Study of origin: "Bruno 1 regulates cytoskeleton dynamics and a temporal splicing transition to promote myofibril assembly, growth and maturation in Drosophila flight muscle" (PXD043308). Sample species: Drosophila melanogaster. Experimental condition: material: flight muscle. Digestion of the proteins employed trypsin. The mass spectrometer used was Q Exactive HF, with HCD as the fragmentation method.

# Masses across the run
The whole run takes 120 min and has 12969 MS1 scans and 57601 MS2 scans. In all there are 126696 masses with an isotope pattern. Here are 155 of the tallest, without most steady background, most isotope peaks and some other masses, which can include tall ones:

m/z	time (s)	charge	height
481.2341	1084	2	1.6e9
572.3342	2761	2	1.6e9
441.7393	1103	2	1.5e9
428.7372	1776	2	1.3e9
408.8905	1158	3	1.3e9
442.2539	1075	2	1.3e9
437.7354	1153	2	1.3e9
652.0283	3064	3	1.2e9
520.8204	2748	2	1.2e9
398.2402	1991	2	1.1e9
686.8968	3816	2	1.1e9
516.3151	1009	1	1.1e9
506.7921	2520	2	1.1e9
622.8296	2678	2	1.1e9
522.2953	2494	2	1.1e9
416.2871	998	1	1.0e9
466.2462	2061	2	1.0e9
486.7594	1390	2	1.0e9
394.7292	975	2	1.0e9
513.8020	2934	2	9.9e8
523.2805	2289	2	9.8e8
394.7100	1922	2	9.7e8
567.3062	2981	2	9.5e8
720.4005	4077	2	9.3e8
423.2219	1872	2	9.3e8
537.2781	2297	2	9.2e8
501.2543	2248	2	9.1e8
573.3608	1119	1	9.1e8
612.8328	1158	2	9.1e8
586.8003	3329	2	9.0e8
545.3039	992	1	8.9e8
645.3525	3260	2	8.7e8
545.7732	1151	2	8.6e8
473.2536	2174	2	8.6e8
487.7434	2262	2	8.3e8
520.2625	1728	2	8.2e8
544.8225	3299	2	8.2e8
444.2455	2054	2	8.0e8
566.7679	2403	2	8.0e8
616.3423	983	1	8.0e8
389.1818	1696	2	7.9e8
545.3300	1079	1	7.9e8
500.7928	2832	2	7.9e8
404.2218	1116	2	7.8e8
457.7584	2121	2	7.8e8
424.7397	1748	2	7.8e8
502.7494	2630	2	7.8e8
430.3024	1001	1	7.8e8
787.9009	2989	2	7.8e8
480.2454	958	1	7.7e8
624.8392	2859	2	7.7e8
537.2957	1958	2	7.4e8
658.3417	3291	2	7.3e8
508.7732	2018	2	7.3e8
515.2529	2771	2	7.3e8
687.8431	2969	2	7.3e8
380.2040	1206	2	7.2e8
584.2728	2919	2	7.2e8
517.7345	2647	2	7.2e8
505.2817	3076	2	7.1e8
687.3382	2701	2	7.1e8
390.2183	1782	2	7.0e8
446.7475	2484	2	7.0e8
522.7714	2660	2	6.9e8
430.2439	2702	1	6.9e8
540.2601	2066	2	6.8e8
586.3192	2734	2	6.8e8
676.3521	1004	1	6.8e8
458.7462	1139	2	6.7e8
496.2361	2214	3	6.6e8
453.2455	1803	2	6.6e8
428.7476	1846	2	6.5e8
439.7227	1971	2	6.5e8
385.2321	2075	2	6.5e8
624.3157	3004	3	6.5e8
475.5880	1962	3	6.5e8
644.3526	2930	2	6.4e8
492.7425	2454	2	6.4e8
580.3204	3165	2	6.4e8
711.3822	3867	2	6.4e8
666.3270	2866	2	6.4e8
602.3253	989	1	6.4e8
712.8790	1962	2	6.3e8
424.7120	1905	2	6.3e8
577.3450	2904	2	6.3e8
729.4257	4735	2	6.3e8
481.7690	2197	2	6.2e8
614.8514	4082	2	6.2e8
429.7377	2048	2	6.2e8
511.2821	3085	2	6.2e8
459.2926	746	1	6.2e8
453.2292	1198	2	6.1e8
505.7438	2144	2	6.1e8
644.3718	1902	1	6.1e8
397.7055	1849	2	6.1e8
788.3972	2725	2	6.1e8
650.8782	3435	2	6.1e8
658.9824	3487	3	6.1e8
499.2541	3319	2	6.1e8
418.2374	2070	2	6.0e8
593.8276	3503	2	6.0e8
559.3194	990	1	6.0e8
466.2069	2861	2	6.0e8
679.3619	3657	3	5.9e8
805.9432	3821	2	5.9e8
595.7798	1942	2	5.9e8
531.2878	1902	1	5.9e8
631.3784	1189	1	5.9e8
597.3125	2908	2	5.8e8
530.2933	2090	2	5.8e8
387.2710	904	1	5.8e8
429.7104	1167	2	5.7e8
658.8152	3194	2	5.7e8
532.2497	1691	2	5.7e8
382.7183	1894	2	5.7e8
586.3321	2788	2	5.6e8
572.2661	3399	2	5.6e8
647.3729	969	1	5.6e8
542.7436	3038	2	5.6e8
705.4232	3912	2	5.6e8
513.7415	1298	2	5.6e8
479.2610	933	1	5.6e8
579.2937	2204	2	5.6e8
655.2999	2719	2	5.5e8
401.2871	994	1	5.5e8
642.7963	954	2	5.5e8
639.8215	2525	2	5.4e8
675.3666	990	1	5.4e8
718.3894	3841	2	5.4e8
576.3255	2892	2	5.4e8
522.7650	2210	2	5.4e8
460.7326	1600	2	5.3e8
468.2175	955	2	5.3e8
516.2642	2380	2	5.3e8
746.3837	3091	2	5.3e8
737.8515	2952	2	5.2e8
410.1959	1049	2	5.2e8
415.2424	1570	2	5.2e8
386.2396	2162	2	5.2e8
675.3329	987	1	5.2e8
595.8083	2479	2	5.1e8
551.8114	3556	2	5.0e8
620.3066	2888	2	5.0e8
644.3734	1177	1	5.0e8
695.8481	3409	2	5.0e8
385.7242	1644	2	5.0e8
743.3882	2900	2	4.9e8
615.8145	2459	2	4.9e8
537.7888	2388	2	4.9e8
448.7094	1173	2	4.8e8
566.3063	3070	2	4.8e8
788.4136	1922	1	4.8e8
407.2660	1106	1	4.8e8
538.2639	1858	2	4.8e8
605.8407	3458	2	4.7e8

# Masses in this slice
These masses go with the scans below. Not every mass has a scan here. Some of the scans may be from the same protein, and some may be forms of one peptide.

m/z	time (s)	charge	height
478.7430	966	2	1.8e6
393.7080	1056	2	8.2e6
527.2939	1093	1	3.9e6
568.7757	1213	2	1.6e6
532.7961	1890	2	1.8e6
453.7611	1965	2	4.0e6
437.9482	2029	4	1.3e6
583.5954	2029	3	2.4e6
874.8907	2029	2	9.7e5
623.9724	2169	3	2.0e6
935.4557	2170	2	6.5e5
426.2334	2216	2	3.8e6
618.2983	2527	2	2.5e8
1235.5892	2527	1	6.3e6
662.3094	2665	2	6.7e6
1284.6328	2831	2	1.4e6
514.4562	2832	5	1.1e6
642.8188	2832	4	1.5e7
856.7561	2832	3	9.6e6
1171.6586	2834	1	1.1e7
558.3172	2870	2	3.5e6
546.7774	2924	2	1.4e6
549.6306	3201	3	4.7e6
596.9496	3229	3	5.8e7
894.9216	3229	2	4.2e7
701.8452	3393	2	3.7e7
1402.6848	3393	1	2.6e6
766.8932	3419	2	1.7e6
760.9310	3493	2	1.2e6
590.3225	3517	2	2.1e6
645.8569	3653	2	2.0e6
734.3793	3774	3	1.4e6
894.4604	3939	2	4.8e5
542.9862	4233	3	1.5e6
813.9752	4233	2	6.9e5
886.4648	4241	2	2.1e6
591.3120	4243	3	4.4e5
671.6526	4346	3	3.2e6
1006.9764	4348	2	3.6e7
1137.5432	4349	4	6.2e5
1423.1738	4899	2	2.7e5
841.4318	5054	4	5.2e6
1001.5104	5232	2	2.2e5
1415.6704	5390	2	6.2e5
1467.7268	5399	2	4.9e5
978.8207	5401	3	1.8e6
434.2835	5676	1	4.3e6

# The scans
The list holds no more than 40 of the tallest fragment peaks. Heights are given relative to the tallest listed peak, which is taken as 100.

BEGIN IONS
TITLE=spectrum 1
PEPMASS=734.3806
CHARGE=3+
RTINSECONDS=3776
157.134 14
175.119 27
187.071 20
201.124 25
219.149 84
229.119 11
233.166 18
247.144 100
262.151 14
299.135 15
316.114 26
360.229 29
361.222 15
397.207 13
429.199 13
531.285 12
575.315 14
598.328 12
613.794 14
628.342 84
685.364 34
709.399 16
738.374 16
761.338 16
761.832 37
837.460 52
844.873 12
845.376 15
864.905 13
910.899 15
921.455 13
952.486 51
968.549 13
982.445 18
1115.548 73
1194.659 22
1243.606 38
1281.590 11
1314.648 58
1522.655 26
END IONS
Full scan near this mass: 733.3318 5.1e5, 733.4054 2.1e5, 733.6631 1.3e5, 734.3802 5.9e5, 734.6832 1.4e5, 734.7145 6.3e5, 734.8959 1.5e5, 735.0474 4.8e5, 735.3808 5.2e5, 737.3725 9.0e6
Peptide: VFILGEEVAQYDGAYK(cam)VSR (75%)
Protein: Pyruvate dehydrogenase E1 component subunit beta, mitochondrial (Pdhb, Q7K5K3), if the peptide is right
Matched peaks: 175.119 y1; 187.071 internal GE; 201.124 internal EV-CO; 219.149 a2; 229.119 internal EV; 247.144 b2; 262.151 y2; 316.114 internal GEE; 360.229 b3; 361.222 y3; 429.199 internal LGEE; 613.794 y10-NH3²⁺; 709.399 y5; 837.460 y7; 864.905 y15²⁺; 921.455 y16²⁺; 952.486 y8; 1115.548 y9; 1243.606 y10; 1314.648 y11

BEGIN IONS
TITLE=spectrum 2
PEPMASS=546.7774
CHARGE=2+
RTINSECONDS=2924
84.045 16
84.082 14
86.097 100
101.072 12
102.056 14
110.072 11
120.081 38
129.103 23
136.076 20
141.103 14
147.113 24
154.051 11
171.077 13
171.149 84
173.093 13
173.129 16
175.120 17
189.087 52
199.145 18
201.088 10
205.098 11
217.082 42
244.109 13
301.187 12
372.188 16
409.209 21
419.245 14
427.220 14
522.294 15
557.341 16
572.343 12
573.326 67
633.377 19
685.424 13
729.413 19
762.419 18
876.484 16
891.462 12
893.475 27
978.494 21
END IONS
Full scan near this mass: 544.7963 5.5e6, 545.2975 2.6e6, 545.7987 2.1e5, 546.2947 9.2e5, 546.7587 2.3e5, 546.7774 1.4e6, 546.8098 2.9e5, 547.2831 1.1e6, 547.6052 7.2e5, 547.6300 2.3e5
Peptide: SEFGVPSIEK (90%)
Protein: Elongation factor Tu, mitochondrial (mEFTu2, Q7K3V6)
Matched peaks: 84.045 Imm-E-H2O; 84.082 Imm-K-NH3; 86.097 Imm-L/I; 102.056 Imm-E; 120.081 Imm-F; 129.103 y1-H2O; 147.113 y1; 189.087 a2; 217.082 b2; 427.220 internal PSIE; 573.326 y5; 729.413 y7; 876.484 y8

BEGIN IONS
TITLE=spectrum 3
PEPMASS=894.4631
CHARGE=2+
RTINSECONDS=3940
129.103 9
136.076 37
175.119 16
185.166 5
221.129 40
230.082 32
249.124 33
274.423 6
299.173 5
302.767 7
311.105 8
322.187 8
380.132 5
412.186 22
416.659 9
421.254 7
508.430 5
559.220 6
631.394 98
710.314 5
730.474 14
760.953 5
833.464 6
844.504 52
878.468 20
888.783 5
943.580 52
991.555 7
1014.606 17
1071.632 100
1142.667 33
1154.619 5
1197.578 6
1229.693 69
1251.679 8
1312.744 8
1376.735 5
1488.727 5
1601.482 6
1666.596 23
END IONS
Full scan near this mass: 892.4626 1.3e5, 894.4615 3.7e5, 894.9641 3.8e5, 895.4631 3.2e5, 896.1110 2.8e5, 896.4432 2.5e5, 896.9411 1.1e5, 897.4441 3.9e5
Peptide: TFYM(ox)SAGAVNVPIVFR (99%)
Protein: Pyruvate dehydrogenase E1 component subunit beta, mitochondrial (Pdhb, Q7K5K3)
Matched peaks: 136.076 Imm-Y; 175.119 y1; 221.129 a2; 249.124 b2; 299.173 internal AGAV; 311.105 internal YM(ox); 322.187 y2; 412.186 b3; 421.254 y3; 559.220 b4; 631.394 y5; 710.314 b7-CH4SO; 844.504 y7; 943.580 y8; 1014.606 y9; 1071.632 y10; 1142.667 y11; 1229.693 y12; 1312.744 y13-CH4SO; 1376.735 y13

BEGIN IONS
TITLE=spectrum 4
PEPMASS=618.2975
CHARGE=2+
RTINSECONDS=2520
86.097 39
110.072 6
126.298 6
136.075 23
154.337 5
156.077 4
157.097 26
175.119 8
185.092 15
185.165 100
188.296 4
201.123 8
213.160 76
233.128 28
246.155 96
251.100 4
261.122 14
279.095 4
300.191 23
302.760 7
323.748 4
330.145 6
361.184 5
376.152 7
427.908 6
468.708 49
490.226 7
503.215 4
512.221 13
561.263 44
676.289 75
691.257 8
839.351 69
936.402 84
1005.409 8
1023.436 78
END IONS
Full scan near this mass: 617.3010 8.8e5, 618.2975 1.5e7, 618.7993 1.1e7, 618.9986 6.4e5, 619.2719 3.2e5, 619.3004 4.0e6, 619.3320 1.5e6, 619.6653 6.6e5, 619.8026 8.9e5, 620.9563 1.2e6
Peptide: VLSPYDAEDAR (99%)
Protein: Pyruvate dehydrogenase E1 component subunit beta, mitochondrial (Pdhb, Q7K5K3)
Matched peaks: 86.097 Imm-L/I; 136.075 Imm-Y; 157.097 internal SP-CO; 175.119 y1; 185.092 internal SP; 185.165 a2; 201.123 internal LS; 213.160 b2; 233.128 internal PY-CO; 246.155 y2; 251.100 internal YD-CO; 261.122 internal PY; 279.095 internal YD; 300.191 b3; 361.184 y3; 376.152 internal PYD; 468.708 y8²⁺; 490.226 y4; 503.215 y9-H2O²⁺; 512.221 y9²⁺; 561.263 y5; 676.289 y6; 691.257 internal PYDAED; 839.351 y7; 936.402 y8; 1023.436 y9

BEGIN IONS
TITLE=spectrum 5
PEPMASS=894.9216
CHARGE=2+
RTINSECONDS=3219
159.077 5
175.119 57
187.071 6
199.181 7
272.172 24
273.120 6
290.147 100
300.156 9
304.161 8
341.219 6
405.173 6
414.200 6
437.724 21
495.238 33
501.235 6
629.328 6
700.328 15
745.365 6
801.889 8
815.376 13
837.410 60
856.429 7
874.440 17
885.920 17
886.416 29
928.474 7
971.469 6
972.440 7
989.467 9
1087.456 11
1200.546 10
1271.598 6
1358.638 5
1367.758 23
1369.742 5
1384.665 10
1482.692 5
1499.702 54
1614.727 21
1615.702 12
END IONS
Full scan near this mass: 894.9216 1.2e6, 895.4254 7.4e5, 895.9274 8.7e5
Peptide: DALNSALDDELARDDR (99%)
Protein: Pyruvate dehydrogenase E1 component subunit beta, mitochondrial (Pdhb, Q7K5K3)
Matched peaks: 159.077 a2; 175.119 y1; 187.071 b2; 273.120 y2-NH3; 290.147 y2; 300.156 b3; 405.173 y3; 414.200 b4; 495.238 y8²⁺; 501.235 b5; 801.889 y14²⁺; 837.410 y15²⁺; 856.429 y7-H2O; 874.440 y7; 885.920 precursor-H2O²⁺; 886.416 precursor-NH3²⁺; 972.440 y8-NH3; 989.467 y8; 1200.546 y10-NH3; 1271.598 y11-NH3; 1384.665 b13; 1499.702 b14; 1614.727 b15

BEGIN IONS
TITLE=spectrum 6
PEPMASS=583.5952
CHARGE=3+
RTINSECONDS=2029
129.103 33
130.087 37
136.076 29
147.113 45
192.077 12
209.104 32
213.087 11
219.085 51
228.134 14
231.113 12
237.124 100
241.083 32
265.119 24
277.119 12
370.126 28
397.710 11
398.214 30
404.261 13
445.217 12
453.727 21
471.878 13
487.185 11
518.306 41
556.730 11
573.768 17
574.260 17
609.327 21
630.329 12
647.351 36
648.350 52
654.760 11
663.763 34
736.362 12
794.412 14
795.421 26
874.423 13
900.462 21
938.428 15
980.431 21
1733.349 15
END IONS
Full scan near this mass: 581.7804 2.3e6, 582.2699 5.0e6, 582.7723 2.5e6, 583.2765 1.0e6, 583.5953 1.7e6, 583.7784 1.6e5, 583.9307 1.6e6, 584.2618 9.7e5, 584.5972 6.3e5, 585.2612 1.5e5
Peptide: TYAHTDC(cam)PGHADYIK (90%)
Protein: Elongation factor Tu, mitochondrial (mEFTu2, Q7K3V6)
Matched peaks: 129.103 y1-H2O; 130.087 y1-NH3; 136.076 Imm-Y; 147.113 y1; 237.124 a2; 265.119 b2; 471.878 y12³⁺; 574.260 b5; 609.327 y5; 654.760 b12-H2O²⁺; 663.763 b12²⁺; 900.462 y8

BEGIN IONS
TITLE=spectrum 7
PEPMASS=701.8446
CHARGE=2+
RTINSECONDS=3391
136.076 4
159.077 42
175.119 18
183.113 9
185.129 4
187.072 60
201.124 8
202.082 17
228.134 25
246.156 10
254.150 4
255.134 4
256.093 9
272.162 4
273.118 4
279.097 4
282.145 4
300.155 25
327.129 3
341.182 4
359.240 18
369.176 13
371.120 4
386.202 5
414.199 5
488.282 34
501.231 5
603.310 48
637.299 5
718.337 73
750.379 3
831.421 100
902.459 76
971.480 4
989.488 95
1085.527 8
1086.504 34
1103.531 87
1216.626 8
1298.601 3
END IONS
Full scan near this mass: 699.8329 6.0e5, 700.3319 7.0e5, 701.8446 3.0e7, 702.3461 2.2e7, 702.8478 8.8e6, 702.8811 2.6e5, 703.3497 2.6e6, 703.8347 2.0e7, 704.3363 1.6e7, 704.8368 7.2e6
Compared with scan 5, the neutral mass is about 386.15 Da lighter. Recurring here: scan 5's b2, b3, b4, b5 and y1. Moved by the same mass: that scan's y7 to 488.282 (y4 here), y8 to 603.310 (y5 here).
Peptide: DALNSALDDELAR (99%)
Protein: Pyruvate dehydrogenase E1 component subunit beta, mitochondrial (Pdhb, Q7K5K3)
Matched peaks: 159.077 a2; 175.119 y1; 185.129 internal AL; 187.072 b2; 202.082 internal NS; 228.134 internal LN; 246.156 y2; 272.162 a3; 273.118 internal NSA; 282.145 b3-H2O; 300.155 b3; 359.240 y3; 386.202 a4; 414.199 b4; 488.282 y4; 501.231 b5; 603.310 y5; 718.337 y6; 831.421 y7; 902.459 y8; 971.480 y9-H2O; 989.488 y9; 1085.527 y10-H2O; 1086.504 y10-NH3; 1103.531 y10; 1216.626 y11

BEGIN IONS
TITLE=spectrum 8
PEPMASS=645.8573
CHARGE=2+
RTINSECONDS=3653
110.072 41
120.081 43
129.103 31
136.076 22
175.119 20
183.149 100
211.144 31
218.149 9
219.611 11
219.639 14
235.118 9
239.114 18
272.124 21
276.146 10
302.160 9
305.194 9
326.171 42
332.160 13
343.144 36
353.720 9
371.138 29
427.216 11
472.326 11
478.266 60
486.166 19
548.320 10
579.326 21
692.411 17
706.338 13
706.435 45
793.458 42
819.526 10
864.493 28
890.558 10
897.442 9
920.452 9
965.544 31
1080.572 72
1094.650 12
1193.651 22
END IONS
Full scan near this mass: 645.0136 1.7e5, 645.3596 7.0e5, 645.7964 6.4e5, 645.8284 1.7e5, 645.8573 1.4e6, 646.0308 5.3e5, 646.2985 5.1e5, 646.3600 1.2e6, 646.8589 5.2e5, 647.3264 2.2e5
Peptide: PLDTATIFASVR (99%)
Protein: Pyruvate dehydrogenase E1 component subunit beta, mitochondrial (Pdhb, Q7K5K3)
Matched peaks: 120.081 Imm-F; 175.119 y1; 183.149 a2; 211.144 b2; 326.171 b3; 427.216 b4; 579.326 y5; 692.411 y6; 793.458 y7; 864.493 y8; 965.544 y9; 1080.572 y10; 1193.651 y11

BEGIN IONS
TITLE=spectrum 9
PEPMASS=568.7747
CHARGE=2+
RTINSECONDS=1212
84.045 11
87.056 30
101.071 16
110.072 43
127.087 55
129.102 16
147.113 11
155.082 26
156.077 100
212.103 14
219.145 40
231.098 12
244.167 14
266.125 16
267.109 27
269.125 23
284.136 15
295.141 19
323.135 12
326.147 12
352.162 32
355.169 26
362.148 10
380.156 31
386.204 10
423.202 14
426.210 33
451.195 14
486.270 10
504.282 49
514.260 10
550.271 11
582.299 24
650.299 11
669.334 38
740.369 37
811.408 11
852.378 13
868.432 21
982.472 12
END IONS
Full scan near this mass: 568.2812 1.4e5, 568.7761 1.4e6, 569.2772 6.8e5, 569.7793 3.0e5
Peptide: GPNGAASGVAAQH (99%)
Protein: Pyruvate dehydrogenase E1 component subunit beta, mitochondrial (Pdhb, Q7K5K3)
Matched peaks: 84.045 Imm-Q-NH3; 87.056 Imm-N; 101.071 Imm-Q; 110.072 Imm-H; 127.087 a2; 155.082 b2; 156.077 y1; 212.103 internal PN; 266.125 y2-H2O; 267.109 y2-NH3; 269.125 b3; 284.136 y2; 326.147 b4; 380.156 b5-NH3; 426.210 y4; 451.195 b6-NH3; 582.299 y6; 669.334 y7; 740.369 y8; 811.408 y9; 868.432 y10; 982.472 y11

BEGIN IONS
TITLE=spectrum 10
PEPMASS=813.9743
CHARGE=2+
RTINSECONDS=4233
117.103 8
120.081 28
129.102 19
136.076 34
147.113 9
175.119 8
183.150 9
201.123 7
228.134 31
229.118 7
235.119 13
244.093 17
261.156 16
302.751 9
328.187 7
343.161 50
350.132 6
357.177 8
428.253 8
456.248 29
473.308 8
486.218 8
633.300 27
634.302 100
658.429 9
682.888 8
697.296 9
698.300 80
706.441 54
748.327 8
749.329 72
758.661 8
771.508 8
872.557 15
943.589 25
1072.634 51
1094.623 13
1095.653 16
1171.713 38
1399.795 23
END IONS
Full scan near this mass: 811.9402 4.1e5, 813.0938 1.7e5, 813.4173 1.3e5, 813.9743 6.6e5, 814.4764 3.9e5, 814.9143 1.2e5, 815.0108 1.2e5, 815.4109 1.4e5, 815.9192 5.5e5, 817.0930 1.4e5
Peptide: VQDLVEATLK(cam)VLGGK (90%)
Protein: Pyruvate dehydrogenase E1 component subunit beta, mitochondrial (Pdhb, Q7K5K3)
Matched peaks: 129.102 y1-H2O; 147.113 y1; 228.134 b2; 261.156 y3; 328.187 internal DLV; 343.161 b3; 357.177 internal QDL; 428.253 a4; 456.248 b4; 473.308 y5; 658.429 y6; 771.508 y7; 872.557 y8; 943.589 y9; 1072.634 y10; 1171.713 y11

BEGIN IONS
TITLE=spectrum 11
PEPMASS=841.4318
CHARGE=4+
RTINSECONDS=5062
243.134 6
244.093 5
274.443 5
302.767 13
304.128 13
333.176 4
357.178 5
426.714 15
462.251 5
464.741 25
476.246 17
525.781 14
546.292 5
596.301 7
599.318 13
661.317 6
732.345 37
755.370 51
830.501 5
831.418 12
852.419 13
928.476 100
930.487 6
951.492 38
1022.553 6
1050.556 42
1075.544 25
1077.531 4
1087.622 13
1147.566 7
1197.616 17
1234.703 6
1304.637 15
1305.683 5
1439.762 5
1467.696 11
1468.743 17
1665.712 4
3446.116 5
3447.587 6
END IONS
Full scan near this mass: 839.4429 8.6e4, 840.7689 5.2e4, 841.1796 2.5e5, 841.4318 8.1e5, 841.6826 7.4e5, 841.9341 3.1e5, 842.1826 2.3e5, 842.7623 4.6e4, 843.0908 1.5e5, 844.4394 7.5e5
Peptide: SAIRDPDPVVFLENELVYGTAFPVADNVADK at M+1 (95%)
Protein: Pyruvate dehydrogenase E1 component subunit beta, mitochondrial (Pdhb, Q7K5K3)
Matched peaks: 243.134 internal LE; 244.093 internal EN; 333.176 y3; 357.178 internal LEN; 426.714 b8²⁺; 464.741 y9²⁺; 476.246 b9²⁺; 525.781 b10²⁺; 546.292 y5; 596.301 internal PVADNV; 599.318 b11²⁺; 661.317 y6; 732.345 y7; 755.370 b7; 831.418 y8; 852.419 b8; 928.476 y9; 951.492 b9; 1050.556 b10; 1075.544 y10; 1147.566 y21-H2O²⁺; 1197.616 b11; 1304.637 y13; 1439.762 b13; 1467.696 y14

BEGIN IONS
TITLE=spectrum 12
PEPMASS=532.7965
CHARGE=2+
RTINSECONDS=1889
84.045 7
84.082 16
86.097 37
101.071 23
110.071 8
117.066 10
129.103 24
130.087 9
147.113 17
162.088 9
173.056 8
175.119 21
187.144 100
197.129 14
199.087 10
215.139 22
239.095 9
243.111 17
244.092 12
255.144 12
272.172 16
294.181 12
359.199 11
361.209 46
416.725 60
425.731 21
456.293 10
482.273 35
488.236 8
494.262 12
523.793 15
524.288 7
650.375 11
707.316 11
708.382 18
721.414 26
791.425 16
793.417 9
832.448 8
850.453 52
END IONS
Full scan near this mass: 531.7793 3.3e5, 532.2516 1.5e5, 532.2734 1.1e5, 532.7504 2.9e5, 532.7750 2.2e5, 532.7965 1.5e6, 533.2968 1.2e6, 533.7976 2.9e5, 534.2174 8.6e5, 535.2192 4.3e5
Peptide: TLEAH(cam)ALPR (90%)
Protein: Pyruvate dehydrogenase E1 component subunit beta, mitochondrial (Pdhb, Q7K5K3)
Matched peaks: 84.045 Imm-E-H2O; 86.097 Imm-L/I; 110.071 Imm-H; 175.119 y1; 187.144 a2; 197.129 b2-H2O; 215.139 b2; 255.144 y2-NH3; 272.172 y2; 361.209 y6²⁺; 416.725 y7-H2O²⁺; 425.731 y7²⁺; 456.293 y4; 482.273 y8²⁺; 523.793 precursor-H2O²⁺; 524.288 precursor-NH3²⁺; 650.375 y5; 721.414 y6; 793.417 b7; 832.448 y7-H2O; 850.453 y7

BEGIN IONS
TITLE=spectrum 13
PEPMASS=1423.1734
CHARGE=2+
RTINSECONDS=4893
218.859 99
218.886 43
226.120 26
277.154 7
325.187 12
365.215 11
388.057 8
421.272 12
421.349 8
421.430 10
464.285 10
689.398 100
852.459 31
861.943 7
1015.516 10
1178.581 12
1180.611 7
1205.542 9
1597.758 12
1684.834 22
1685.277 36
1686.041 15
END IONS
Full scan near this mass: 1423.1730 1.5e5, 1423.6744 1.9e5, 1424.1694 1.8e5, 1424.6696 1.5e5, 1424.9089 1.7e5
Peptide: LYFDM(ox)GTLYQSFANYYYPQVFAK (90%)
Protein: Glutathione S-transferase D1 (GstD1, P20432)
Matched peaks: 277.154 b2; 325.187 internal PQV; 365.215 y3; 464.285 y4; 689.398 y6; 852.459 y7; 1015.516 y8; 1178.581 y9; 1597.758 y13

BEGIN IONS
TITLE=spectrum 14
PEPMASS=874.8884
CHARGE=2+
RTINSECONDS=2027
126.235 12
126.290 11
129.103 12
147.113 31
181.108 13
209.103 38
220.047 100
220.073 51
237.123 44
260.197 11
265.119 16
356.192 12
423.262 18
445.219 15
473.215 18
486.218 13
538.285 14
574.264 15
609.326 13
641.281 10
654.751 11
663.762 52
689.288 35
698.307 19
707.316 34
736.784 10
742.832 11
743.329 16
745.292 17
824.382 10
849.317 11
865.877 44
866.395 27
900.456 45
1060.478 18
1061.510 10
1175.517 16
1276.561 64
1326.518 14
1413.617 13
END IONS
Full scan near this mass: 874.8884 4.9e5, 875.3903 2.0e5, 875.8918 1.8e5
Same neutral mass as scan 6, at another charge and at about the same time. The peaks in common include that scan's b2, b5, b12²⁺, y1, y5 and y8.
Peptide: TYAHTDC(cam)PGHADYIK (99%)
Protein: Elongation factor Tu, mitochondrial (mEFTu2, Q7K3V6)
Matched peaks: 129.103 y1-H2O; 147.113 y1; 181.108 internal AH-CO; 209.103 internal AH; 237.123 a2; 260.197 y2; 265.119 b2; 423.262 y3; 445.219 a4; 473.215 b4; 538.285 y4; 574.264 b5; 609.326 y5; 654.751 b12-H2O²⁺; 663.762 b12²⁺; 689.288 b6; 698.307 y12-H2O²⁺; 707.316 y12²⁺; 742.832 y13²⁺; 743.329 y13²⁺ isotope; 745.292 b13²⁺; 849.317 b7; 865.877 precursor-H2O²⁺; 900.456 y8; 1060.478 y9; 1175.517 y10; 1276.561 y11; 1326.518 b12; 1413.617 y12

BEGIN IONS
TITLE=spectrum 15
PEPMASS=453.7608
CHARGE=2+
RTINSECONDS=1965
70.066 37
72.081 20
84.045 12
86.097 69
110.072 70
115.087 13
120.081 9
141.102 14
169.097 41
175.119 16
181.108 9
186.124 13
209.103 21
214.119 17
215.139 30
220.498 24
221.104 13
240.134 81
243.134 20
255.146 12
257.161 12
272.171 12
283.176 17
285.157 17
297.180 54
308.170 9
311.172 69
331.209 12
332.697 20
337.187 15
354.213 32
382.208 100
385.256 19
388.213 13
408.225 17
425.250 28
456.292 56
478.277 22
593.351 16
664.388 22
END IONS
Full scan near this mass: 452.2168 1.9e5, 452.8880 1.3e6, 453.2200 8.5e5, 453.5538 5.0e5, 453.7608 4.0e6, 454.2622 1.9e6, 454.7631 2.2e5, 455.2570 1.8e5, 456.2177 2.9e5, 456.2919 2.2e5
Relative to scan 12, the neutral mass is about 158.07 Da lighter. Shared peaks include that scan's y1, y2 and y4.
Peptide: LEAHALPR (99%)
Protein: Pyruvate dehydrogenase E1 component subunit beta, mitochondrial (Pdhb, Q7K5K3)
Matched peaks: 70.066 Imm-P; 84.045 Imm-E-H2O; 86.097 Imm-L/I; 110.072 Imm-H; 175.119 y1; 181.108 internal AH-CO; 209.103 internal AH; 215.139 a2; 243.134 b2; 255.146 y2-NH3; 272.171 y2; 297.180 y5²⁺; 332.697 y6²⁺; 385.256 y3; 388.213 y7-H2O²⁺; 456.292 y4; 593.351 y5; 664.388 y6

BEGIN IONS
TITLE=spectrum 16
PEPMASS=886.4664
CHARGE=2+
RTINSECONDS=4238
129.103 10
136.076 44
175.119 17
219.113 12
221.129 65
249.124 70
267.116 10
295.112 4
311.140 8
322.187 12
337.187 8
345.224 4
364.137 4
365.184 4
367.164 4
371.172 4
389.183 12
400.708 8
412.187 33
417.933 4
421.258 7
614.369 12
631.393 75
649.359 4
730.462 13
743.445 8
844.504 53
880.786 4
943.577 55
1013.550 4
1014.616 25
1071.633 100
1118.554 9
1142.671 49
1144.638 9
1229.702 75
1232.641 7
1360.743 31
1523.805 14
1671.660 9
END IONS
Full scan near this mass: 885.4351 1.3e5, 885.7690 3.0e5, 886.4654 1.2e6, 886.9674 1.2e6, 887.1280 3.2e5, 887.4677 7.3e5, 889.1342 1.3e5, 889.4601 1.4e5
Against scan 3, the neutral mass is about 15.99 Da lighter. Shared peaks include that scan's y3, y5, y7, y8, y9, y10, y11 and y12. Moved by the same mass: that scan's y13 to 1360.743.
Peptide: TFYMSAGAVNVPIVFR (99%)
Protein: Pyruvate dehydrogenase E1 component subunit beta, mitochondrial (Pdhb, Q7K5K3)
Matched peaks: 136.076 Imm-Y; 175.119 y1; 221.129 a2; 249.124 b2; 267.116 internal YM-CO; 295.112 internal YM; 311.140 internal FY; 322.187 y2; 412.187 b3; 421.258 y3; 614.369 y5-NH3; 631.393 y5; 730.462 y6; 844.504 y7; 943.577 y8; 1014.616 y9; 1071.633 y10; 1142.671 y11; 1229.702 y12; 1360.743 y13; 1523.805 y14

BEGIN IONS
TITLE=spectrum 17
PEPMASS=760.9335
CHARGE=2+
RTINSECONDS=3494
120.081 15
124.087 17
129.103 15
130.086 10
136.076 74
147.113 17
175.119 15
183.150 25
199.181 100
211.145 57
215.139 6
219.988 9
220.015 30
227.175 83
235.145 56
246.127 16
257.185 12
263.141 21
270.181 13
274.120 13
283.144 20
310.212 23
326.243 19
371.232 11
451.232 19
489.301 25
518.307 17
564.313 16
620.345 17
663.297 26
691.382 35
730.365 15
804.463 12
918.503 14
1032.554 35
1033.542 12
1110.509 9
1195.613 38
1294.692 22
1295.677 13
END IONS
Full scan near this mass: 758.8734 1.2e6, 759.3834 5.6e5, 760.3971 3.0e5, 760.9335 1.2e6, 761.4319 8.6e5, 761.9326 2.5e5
Peptide: LIVYNNLAMTQIK (99%)
Protein: peptidylprolyl isomerase (zda, Q7K3D4)
Matched peaks: 129.103 y1-H2O; 130.086 y1-NH3; 136.076 Imm-Y; 147.113 y1; 199.181 a2; 227.175 b2; 235.145 internal VY-CO; 263.141 internal VY; 326.243 b3; 371.232 y3-NH3; 489.301 b4; 620.345 y5; 691.382 y6; 804.463 y7; 918.503 y8; 1032.554 b9; 1195.613 y10; 1294.692 y11

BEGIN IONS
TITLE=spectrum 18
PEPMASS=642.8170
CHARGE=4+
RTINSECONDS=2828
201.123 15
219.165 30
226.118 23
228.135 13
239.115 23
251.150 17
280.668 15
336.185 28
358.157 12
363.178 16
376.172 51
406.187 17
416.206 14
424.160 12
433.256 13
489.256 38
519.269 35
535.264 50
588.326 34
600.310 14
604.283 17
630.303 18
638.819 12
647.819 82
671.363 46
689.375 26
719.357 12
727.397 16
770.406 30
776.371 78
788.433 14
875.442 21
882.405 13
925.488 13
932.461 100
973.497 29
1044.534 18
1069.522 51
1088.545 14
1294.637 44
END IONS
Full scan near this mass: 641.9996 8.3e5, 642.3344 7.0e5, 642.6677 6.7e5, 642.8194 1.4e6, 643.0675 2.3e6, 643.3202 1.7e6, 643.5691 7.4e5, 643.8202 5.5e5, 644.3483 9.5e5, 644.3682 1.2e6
Peptide: THHLVTVENGWPQHGVGAEIC(cam)AR (99%)
Protein: Pyruvate dehydrogenase E1 component subunit beta, mitochondrial (Pdhb, Q7K5K3)
Matched peaks: 201.123 internal VT; 226.118 internal PQ; 228.135 internal VGA; 239.115 b2; 251.150 internal HL; 336.185 b6-H2O²⁺; 358.157 b3-H2O; 363.178 internal PQH; 376.172 b3; 406.187 y3; 489.256 b4; 519.269 y4; 535.264 y10²⁺; 588.326 b5; 630.303 y5-H2O; 638.819 y12-H2O²⁺; 647.819 y12²⁺; 671.363 b6-H2O; 689.375 b6; 719.357 y6; 776.371 y7; 788.433 b7; 875.442 y8; 882.405 y16-NH3²⁺; 932.461 y9; 1069.522 y10; 1088.545 b10; 1294.637 y12

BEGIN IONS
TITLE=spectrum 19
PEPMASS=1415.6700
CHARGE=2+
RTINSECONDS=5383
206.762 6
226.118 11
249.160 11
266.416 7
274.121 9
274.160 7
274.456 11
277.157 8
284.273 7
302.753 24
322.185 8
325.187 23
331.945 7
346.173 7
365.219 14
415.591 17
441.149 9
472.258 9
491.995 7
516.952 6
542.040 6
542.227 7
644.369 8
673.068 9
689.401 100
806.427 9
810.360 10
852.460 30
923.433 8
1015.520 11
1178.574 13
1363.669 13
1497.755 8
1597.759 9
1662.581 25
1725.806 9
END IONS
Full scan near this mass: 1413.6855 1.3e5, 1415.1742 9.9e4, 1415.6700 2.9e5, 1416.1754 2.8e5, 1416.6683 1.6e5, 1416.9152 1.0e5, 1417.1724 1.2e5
Peptide: LYFDMGTLYQSFANYYYPQVFAK at M+1 (90%)
Protein: Glutathione S-transferase D1 (GstD1, P20432)
Matched peaks: 226.118 internal PQ; 249.160 a2; 277.157 b2; 325.187 internal PQV; 365.219 y3; 472.258 internal PQVF; 689.401 y6; 810.360 b7-H2O; 852.460 y7; 923.433 b8-H2O; 1015.520 y8; 1178.574 y9; 1363.669 y11; 1597.759 y13; 1725.806 y14

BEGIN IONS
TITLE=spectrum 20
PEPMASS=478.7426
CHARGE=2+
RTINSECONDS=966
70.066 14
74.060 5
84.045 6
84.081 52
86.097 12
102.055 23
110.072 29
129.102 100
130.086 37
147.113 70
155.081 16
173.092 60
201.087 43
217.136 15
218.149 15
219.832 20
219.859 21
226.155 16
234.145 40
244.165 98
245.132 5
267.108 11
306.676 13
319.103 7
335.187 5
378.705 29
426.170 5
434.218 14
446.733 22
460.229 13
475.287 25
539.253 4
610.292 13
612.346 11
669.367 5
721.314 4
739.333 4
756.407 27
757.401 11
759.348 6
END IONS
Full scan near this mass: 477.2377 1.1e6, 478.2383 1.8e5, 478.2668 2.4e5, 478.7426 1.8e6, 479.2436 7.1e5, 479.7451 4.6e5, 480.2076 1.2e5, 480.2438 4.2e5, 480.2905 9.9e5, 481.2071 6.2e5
Peptide: AESGHGSLAK (99%)
Protein: Protein arginine methyltransferase NDUFAF7 homolog, mitochondrial (CG17726, Q9VGR2)
Matched peaks: 84.045 Imm-E-H2O; 84.081 Imm-K-NH3; 86.097 Imm-L/I; 102.055 Imm-E; 110.072 Imm-H; 129.102 y1-H2O; 130.086 y1-NH3; 147.113 y1; 173.092 a2; 201.087 b2; 218.149 y2; 306.676 y6²⁺; 335.187 y7²⁺; 378.705 y8²⁺; 434.218 y9-H2O²⁺; 475.287 y5; 612.346 y6; 669.367 y7; 739.333 b8; 756.407 y8

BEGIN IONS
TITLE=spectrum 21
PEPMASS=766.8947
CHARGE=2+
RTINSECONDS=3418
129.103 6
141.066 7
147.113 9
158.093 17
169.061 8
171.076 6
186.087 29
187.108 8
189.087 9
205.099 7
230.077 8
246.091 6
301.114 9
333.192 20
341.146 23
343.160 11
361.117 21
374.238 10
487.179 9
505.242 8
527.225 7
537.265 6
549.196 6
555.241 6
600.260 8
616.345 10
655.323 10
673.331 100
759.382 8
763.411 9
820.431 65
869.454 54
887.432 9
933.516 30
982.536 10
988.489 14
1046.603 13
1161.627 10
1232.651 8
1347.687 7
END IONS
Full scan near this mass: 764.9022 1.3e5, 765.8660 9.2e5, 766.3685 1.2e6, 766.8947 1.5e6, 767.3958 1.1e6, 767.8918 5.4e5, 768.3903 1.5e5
Peptide: NADADLLGFNQNLK (90%)
Protein: Elongation factor Tu, mitochondrial (mEFTu2, Q7K3V6)
Matched peaks: 129.103 y1-H2O; 147.113 y1; 158.093 a2; 169.061 b2-NH3; 186.087 b2; 301.114 b3; 374.238 y3; 487.179 b5; 600.260 b6; 616.345 y5; 763.411 y6; 820.431 y7; 933.516 y8; 1046.603 y9; 1161.627 y10; 1347.687 y12

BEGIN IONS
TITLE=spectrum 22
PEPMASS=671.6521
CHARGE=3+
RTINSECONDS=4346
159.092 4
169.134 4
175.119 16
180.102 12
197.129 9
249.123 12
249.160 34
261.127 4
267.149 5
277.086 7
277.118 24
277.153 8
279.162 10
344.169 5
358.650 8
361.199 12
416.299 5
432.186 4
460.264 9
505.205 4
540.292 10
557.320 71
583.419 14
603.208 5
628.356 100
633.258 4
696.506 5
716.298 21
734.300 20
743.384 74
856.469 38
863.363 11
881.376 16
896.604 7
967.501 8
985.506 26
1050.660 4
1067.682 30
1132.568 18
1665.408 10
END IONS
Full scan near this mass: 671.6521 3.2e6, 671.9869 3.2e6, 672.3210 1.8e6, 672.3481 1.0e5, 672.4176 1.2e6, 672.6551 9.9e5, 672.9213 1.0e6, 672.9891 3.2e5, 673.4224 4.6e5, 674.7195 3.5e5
Peptide: IM(ox)EDQTFFELDAPVWR (99%)
Protein: Pyruvate dehydrogenase E1 component subunit beta, mitochondrial (Pdhb, Q7K5K3)
Matched peaks: 159.092 Imm-W; 175.119 y1; 197.129 b2-CH4SO; 249.123 internal TF; 261.127 b2; 277.086 internal M(ox)E; 277.118 internal FE; 279.162 y4²⁺; 344.169 y2-NH3; 361.199 y2; 460.264 y3; 505.205 b4; 540.292 y4-NH3; 557.320 y4; 628.356 y5; 633.258 b5; 716.298 b6-H2O; 734.300 b6; 743.384 y6; 856.469 y7; 863.363 b7-H2O; 881.376 b7; 967.501 y8-H2O; 985.506 y8; 1132.568 y9

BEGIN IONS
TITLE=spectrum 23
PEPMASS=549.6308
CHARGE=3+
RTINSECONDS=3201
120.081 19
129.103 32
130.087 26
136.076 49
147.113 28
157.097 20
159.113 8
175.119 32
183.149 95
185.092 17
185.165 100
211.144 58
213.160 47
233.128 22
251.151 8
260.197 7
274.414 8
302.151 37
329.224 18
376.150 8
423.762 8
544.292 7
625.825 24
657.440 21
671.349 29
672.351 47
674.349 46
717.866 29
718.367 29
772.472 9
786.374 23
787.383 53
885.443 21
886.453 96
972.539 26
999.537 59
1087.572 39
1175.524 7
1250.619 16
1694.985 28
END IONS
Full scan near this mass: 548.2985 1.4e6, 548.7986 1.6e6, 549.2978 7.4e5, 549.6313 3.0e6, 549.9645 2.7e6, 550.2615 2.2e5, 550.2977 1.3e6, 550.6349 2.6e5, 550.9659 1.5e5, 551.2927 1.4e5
Compared with scan 4, this peptide measures about 411.29 Da heavier. Recurring here: that scan's b2. Moved by the same mass, divided by the ion's charge: scan 4's y2 to 657.440 (y6 here), y3 to 772.472 (y7 here), y5 to 972.539 (y9 here), y6 to 1087.572 (y10 here), y8²⁺ to 674.349 (y12²⁺ here).
Peptide: VLSPYDAEDARGLLK (99%)
Protein: Pyruvate dehydrogenase E1 component subunit beta, mitochondrial (Pdhb, Q7K5K3)
Matched peaks: 129.103 y1-H2O; 130.087 y1-NH3; 136.076 Imm-Y; 147.113 y1; 185.165 a2; 213.160 b2; 260.197 y2; 329.224 y6²⁺; 376.150 internal PYD; 544.292 y10²⁺; 625.825 y11²⁺; 657.440 y6; 674.349 y12²⁺; 717.866 y13²⁺; 718.367 y13²⁺ isotope; 772.472 y7; 972.539 y9; 1087.572 y10

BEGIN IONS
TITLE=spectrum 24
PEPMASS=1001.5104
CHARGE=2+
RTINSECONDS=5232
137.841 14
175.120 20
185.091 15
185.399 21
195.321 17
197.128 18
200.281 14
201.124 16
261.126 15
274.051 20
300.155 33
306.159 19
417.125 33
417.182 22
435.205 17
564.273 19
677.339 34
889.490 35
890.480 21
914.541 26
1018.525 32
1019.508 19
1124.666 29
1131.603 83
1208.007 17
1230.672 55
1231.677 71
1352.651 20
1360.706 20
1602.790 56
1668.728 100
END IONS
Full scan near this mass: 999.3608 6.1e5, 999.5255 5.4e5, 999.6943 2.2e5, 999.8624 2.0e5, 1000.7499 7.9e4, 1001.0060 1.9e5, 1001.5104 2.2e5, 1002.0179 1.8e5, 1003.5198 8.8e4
Peptide: ADLVDQEVLELVEIEMR at M+1 (98%)
Protein: Elongation factor Tu, mitochondrial (mEFTu2, Q7K3V6)
Matched peaks: 175.120 y1; 300.155 b3; 306.159 y2; 435.205 y3; 677.339 y5; 889.490 y7; 1018.525 y8; 1131.603 y9; 1230.672 y10; 1231.677 y10 isotope; 1602.790 y13

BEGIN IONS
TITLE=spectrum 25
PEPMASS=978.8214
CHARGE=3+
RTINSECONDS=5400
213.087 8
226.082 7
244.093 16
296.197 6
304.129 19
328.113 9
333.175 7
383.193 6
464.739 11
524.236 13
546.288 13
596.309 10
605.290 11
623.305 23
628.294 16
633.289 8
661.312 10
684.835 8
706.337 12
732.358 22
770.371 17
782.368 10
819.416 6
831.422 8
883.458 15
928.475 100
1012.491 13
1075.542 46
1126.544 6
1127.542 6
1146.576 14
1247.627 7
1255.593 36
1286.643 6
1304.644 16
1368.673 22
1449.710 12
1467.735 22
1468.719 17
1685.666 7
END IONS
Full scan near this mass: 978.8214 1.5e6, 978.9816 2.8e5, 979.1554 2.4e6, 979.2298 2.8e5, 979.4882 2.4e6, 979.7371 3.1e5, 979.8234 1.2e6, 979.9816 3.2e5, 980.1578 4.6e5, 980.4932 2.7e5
Peptide: DPDPVVFLENELVYGTAFPVADNVADK (95%)
Protein: Pyruvate dehydrogenase E1 component subunit beta, mitochondrial (Pdhb, Q7K5K3)
Matched peaks: 213.087 b2; 226.082 internal EN-H2O; 244.093 internal EN; 296.197 internal PVV; 328.113 b3; 333.175 y3; 383.193 internal PVAD; 464.739 y9²⁺; 524.236 b5; 546.288 y5; 605.290 b6-H2O; 623.305 b6; 661.312 y6; 732.358 y7; 770.371 b7; 831.422 y8; 883.458 b8; 928.475 y9; 1012.491 b9; 1075.542 y10; 1126.544 b10; 1127.542 b10 isotope; 1146.576 y11; 1247.627 y12; 1255.593 b11; 1286.643 y13-H2O; 1304.644 y13; 1368.673 b12; 1449.710 b13-H2O; 1467.735 b13

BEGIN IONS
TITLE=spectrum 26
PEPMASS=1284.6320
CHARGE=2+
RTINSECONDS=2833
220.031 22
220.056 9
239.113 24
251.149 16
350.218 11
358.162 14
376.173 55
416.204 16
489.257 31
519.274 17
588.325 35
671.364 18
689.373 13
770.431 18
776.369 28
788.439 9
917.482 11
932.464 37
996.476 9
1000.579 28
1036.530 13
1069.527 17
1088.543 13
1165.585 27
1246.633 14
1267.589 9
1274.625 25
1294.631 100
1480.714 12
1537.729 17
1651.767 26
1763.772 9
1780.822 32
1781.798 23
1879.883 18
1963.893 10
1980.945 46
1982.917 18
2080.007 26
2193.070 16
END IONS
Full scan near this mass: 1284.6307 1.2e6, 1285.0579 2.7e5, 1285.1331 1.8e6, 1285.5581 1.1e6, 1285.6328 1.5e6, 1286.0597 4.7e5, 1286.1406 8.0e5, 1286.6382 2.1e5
Same neutral mass as scan 18, at another charge and at about the same time. Recurring here: scan 18's b6, b7, b10, y4, y7, y9, y10 and y12.
Peptide: THHLVTVENGWPQHGVGAEIC(cam)AR (99%)
Protein: Pyruvate dehydrogenase E1 component subunit beta, mitochondrial (Pdhb, Q7K5K3)
Matched peaks: 239.113 b2; 251.149 internal HL; 350.218 internal HLV; 358.162 b3-H2O; 376.173 b3; 489.257 b4; 519.274 y4; 588.325 b5; 671.364 b6-H2O; 689.373 b6; 770.431 b7-H2O; 776.369 y7; 788.439 b7; 917.482 b8; 932.464 y9; 1069.527 y10; 1088.543 b10; 1165.585 y21²⁺; 1246.633 a11; 1274.625 b11; 1294.631 y12; 1480.714 y13; 1537.729 y14; 1651.767 y15; 1763.772 y16-NH3; 1780.822 y16; 1879.883 y17; 1963.893 y18-NH3; 1980.945 y18; 2080.007 y19; 2193.070 y20

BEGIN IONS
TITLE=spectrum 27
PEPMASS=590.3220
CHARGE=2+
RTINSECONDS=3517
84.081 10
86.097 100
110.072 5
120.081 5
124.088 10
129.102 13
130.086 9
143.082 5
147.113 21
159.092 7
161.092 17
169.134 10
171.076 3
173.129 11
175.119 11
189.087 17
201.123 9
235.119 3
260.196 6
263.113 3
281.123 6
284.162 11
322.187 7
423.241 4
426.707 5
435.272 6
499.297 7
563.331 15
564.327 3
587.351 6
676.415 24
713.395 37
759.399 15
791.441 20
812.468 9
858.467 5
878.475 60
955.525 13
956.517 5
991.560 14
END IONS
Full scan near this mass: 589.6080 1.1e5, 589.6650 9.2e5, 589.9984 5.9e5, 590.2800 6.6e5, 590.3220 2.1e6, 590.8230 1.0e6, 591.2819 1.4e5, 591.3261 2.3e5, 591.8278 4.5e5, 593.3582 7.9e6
Peptide: TSISDIQIFR (99%)
Protein: Elongation factor Tu, mitochondrial (mEFTu2, Q7K3V6)
Matched peaks: 86.097 Imm-L/I; 120.081 Imm-F; 161.092 a2; 171.076 b2-H2O; 173.129 internal SI-CO; 175.119 y1; 189.087 b2; 201.123 internal SI; 284.162 b3-H2O; 322.187 y2; 435.272 y3; 563.331 y4; 676.415 y5; 791.441 y6; 878.475 y7; 991.560 y8

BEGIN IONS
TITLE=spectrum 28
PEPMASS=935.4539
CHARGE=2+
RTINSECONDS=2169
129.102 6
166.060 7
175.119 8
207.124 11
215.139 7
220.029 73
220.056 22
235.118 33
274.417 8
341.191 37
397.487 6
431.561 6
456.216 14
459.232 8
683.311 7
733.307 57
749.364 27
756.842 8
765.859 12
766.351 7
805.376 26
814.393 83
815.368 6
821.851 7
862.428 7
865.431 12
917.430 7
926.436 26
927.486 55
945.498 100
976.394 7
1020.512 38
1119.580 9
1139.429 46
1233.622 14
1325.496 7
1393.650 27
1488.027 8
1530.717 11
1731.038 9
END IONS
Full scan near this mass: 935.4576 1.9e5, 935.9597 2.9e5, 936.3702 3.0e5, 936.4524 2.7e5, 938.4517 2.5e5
Peptide: ELPHC(cam)NVGTIGHVDHGK (99%)
Protein: Elongation factor Tu, mitochondrial (mEFTu2, Q7K3V6)
Matched peaks: 129.102 y1-H2O; 207.124 internal PH-CO; 215.139 a2; 235.118 internal PH; 341.191 y3; 456.216 y4; 459.232 b4-H2O; 733.307 b6-H2O; 749.364 y7; 756.842 b14-NH3²⁺; 765.859 y14²⁺; 805.376 y15-H2O²⁺; 926.436 precursor-H2O²⁺; 1020.512 y10; 1119.580 y11; 1233.622 y12; 1393.650 y13; 1530.717 y14

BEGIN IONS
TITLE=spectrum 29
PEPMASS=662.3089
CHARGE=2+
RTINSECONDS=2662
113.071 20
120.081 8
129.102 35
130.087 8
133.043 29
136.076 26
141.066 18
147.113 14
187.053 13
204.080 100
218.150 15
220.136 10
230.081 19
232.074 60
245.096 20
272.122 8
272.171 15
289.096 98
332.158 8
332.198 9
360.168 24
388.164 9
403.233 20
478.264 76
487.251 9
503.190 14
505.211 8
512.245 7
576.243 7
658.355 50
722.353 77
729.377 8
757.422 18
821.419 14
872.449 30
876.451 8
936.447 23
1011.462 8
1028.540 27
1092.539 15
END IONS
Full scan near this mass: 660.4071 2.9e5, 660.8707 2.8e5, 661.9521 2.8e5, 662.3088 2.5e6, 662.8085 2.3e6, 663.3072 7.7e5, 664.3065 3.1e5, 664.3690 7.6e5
Peptide: C(cam)AGVDVPM(ox)PYAK (99%)
Protein: Pyruvate dehydrogenase E1 component subunit beta, mitochondrial (Pdhb, Q7K5K3)
Matched peaks: 129.102 y1-H2O; 130.087 y1-NH3; 133.043 a1; 136.076 Imm-Y; 147.113 y1; 204.080 a2; 218.150 y2; 232.074 b2; 245.096 internal PM(ox); 272.122 internal GVD; 289.096 b3; 332.158 internal PYA; 360.168 a4; 388.164 b4; 478.264 y4; 503.190 b5; 505.211 internal PM(ox)PY; 658.355 y6-CH4SO; 722.353 y6; 757.422 y7-CH4SO; 821.419 y7; 872.449 y8-CH4SO; 936.447 y8; 1028.540 y10-CH4SO; 1092.539 y10

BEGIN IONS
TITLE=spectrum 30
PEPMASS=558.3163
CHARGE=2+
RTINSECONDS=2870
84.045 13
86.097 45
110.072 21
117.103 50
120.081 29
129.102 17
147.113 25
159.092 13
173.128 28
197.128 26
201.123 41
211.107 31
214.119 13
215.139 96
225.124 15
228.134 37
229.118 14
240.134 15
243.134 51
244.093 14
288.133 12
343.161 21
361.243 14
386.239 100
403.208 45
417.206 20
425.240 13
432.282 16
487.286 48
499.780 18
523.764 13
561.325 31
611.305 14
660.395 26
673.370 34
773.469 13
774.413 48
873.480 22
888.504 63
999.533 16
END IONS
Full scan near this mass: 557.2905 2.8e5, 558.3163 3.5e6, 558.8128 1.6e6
Compared with scan 10, this peptide measures about 511.32 Da lighter. Recurring here: scan 10's b2, b3 and y1. Moved by the same mass: scan 10's y8 to 361.243 (y3 here), y9 to 432.282 (y4 here), y10 to 561.325 (y5 here), y11 to 660.395 (y6 here).
Peptide: VQDLVEATLK (90%)
Protein: Pyruvate dehydrogenase E1 component subunit beta, mitochondrial (Pdhb, Q7K5K3)
Matched peaks: 84.045 Imm-E-H2O; 86.097 Imm-L/I; 129.102 y1-H2O; 147.113 y1; 211.107 b2-NH3; 228.134 b2; 343.161 b3; 361.243 y3; 432.282 y4; 499.780 y9-H2O²⁺; 561.325 y5; 660.395 y6; 888.504 y8; 999.533 y9-NH3
Likely interfering peptide: ELVTWTPAAK, charge 2, m/z 558.31; its peaks: 243.134 b2; 386.239 y4; 487.286 y5; 673.370 y6; 774.413 y7; 873.480 y8

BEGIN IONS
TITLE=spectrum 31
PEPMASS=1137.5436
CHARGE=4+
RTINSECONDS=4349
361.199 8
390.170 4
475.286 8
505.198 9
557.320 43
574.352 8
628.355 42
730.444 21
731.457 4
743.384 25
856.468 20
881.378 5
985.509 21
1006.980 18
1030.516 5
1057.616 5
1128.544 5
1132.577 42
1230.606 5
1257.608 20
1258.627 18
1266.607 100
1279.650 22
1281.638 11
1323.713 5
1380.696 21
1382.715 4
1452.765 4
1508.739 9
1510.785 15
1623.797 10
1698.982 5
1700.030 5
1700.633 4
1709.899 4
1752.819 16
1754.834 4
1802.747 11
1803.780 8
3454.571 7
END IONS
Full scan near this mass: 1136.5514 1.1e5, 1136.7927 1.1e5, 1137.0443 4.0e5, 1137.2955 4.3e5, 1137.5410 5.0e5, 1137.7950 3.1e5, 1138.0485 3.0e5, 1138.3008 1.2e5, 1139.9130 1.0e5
Relative to scan 22, the neutral mass is about 2534.21 Da heavier. The peaks in common include scan 22's y2, y4, y5, y6, y7, y8 and y9.
Peptide: THHLVTVEN(deam)GWPQHGVGAEIC(cam)ARIMEDQTFFELDAPVWR (80%) or THHLVTVENGWPQHGVGAEIC(cam)ARIMEDQTFFELDAPVWR at M+1 (5%)
Deamidation and a 13C precursor both add about 1 Da.
Protein: Pyruvate dehydrogenase E1 component subunit beta, mitochondrial (Pdhb, Q7K5K3)
Matched peaks, assuming the first: 361.199 y2; 557.320 y4; 628.355 y5; 743.384 y6; 856.468 y7; 985.509 y8; 1132.577 y9; 1257.608 b11-H2O; 1279.650 y10; 1380.696 y11; 1508.739 y12; 1623.797 y13; 1752.819 y14

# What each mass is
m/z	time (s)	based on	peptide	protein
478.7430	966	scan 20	AESGHGSLAK	CG17726
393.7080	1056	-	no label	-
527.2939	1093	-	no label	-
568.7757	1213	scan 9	GPNGAASGVAAQH	Pdhb
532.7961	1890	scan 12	TLEAH(cam)ALPR	Pdhb
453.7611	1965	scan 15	LEAHALPR	Pdhb
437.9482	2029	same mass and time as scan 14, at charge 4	TYAHTDC(cam)PGHADYIK	mEFTu2
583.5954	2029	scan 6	TYAHTDC(cam)PGHADYIK	mEFTu2
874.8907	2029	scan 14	TYAHTDC(cam)PGHADYIK	mEFTu2
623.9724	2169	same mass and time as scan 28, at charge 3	ELPHC(cam)NVGTIGHVDHGK	mEFTu2
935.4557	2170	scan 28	ELPHC(cam)NVGTIGHVDHGK	mEFTu2
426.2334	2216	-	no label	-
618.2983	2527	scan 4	VLSPYDAEDAR	Pdhb
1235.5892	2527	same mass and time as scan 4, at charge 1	VLSPYDAEDAR	Pdhb
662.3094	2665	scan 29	C(cam)AGVDVPM(ox)PYAK	Pdhb
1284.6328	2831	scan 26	THHLVTVENGWPQHGVGAEIC(cam)AR	Pdhb
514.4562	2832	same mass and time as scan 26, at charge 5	THHLVTVENGWPQHGVGAEIC(cam)AR	Pdhb
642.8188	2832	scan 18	THHLVTVENGWPQHGVGAEIC(cam)AR	Pdhb
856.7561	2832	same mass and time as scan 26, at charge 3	THHLVTVENGWPQHGVGAEIC(cam)AR	Pdhb
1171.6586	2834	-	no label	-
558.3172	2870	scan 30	VQDLVEATLK	Pdhb
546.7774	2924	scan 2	SEFGVPSIEK	mEFTu2
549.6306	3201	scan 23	VLSPYDAEDARGLLK	Pdhb
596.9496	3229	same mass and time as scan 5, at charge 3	DALNSALDDELARDDR	Pdhb
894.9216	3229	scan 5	DALNSALDDELARDDR	Pdhb
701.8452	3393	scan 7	DALNSALDDELAR	Pdhb
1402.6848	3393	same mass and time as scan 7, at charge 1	DALNSALDDELAR	Pdhb
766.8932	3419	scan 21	NADADLLGFNQNLK	mEFTu2
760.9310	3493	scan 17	LIVYNNLAMTQIK	zda
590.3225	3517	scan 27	TSISDIQIFR	mEFTu2
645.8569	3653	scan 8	PLDTATIFASVR	Pdhb
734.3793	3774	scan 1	VFILGEEVAQYDGAYK(cam)VSR (uncertain)	Pdhb, if the peptide is right
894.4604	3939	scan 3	TFYM(ox)SAGAVNVPIVFR	Pdhb
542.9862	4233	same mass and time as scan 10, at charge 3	VQDLVEATLK(cam)VLGGK	Pdhb
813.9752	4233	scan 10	VQDLVEATLK(cam)VLGGK	Pdhb
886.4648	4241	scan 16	TFYMSAGAVNVPIVFR	Pdhb
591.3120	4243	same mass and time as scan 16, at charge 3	TFYMSAGAVNVPIVFR	Pdhb
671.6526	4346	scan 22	IM(ox)EDQTFFELDAPVWR	Pdhb
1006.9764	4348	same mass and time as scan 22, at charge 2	IM(ox)EDQTFFELDAPVWR	Pdhb
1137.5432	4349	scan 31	THHLVTVEN(deam)GWPQHGVGAEIC(cam)ARIMEDQTFFELDAPVWR (uncertain)	Pdhb
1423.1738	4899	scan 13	LYFDM(ox)GTLYQSFANYYYPQVFAK	GstD1
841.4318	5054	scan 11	SAIRDPDPVVFLENELVYGTAFPVADNVADK at M+1	Pdhb
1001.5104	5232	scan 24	ADLVDQEVLELVEIEMR at M+1	mEFTu2
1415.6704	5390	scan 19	LYFDMGTLYQSFANYYYPQVFAK at M+1	GstD1
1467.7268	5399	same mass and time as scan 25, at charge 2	DPDPVVFLENELVYGTAFPVADNVADK	Pdhb
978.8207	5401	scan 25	DPDPVVFLENELVYGTAFPVADNVADK	Pdhb
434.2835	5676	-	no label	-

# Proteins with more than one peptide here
- Scans 2, 6, 14, 21, 24, 27 and 28: 6 peptides of Elongation factor Tu, mitochondrial (mEFTu2, Q7K3V6). These scans cover residues 54-70, 121-135, 183-199, 228-237 and 286-309 of its 456 residues.
- Scans 3, 4, 5, 7, 8, 9, 10, 11, 12, 15, 16, 18, 22, 23, 25, 26, 29, 30 and 31: 17 peptides of Pyruvate dehydrogenase E1 component subunit beta, mitochondrial (Pdhb, Q7K5K3). These scans cover residues 33-48, 126-154, 170-215, 269-280 and 282-356 of its 365 residues. Scan 1 may belong here too.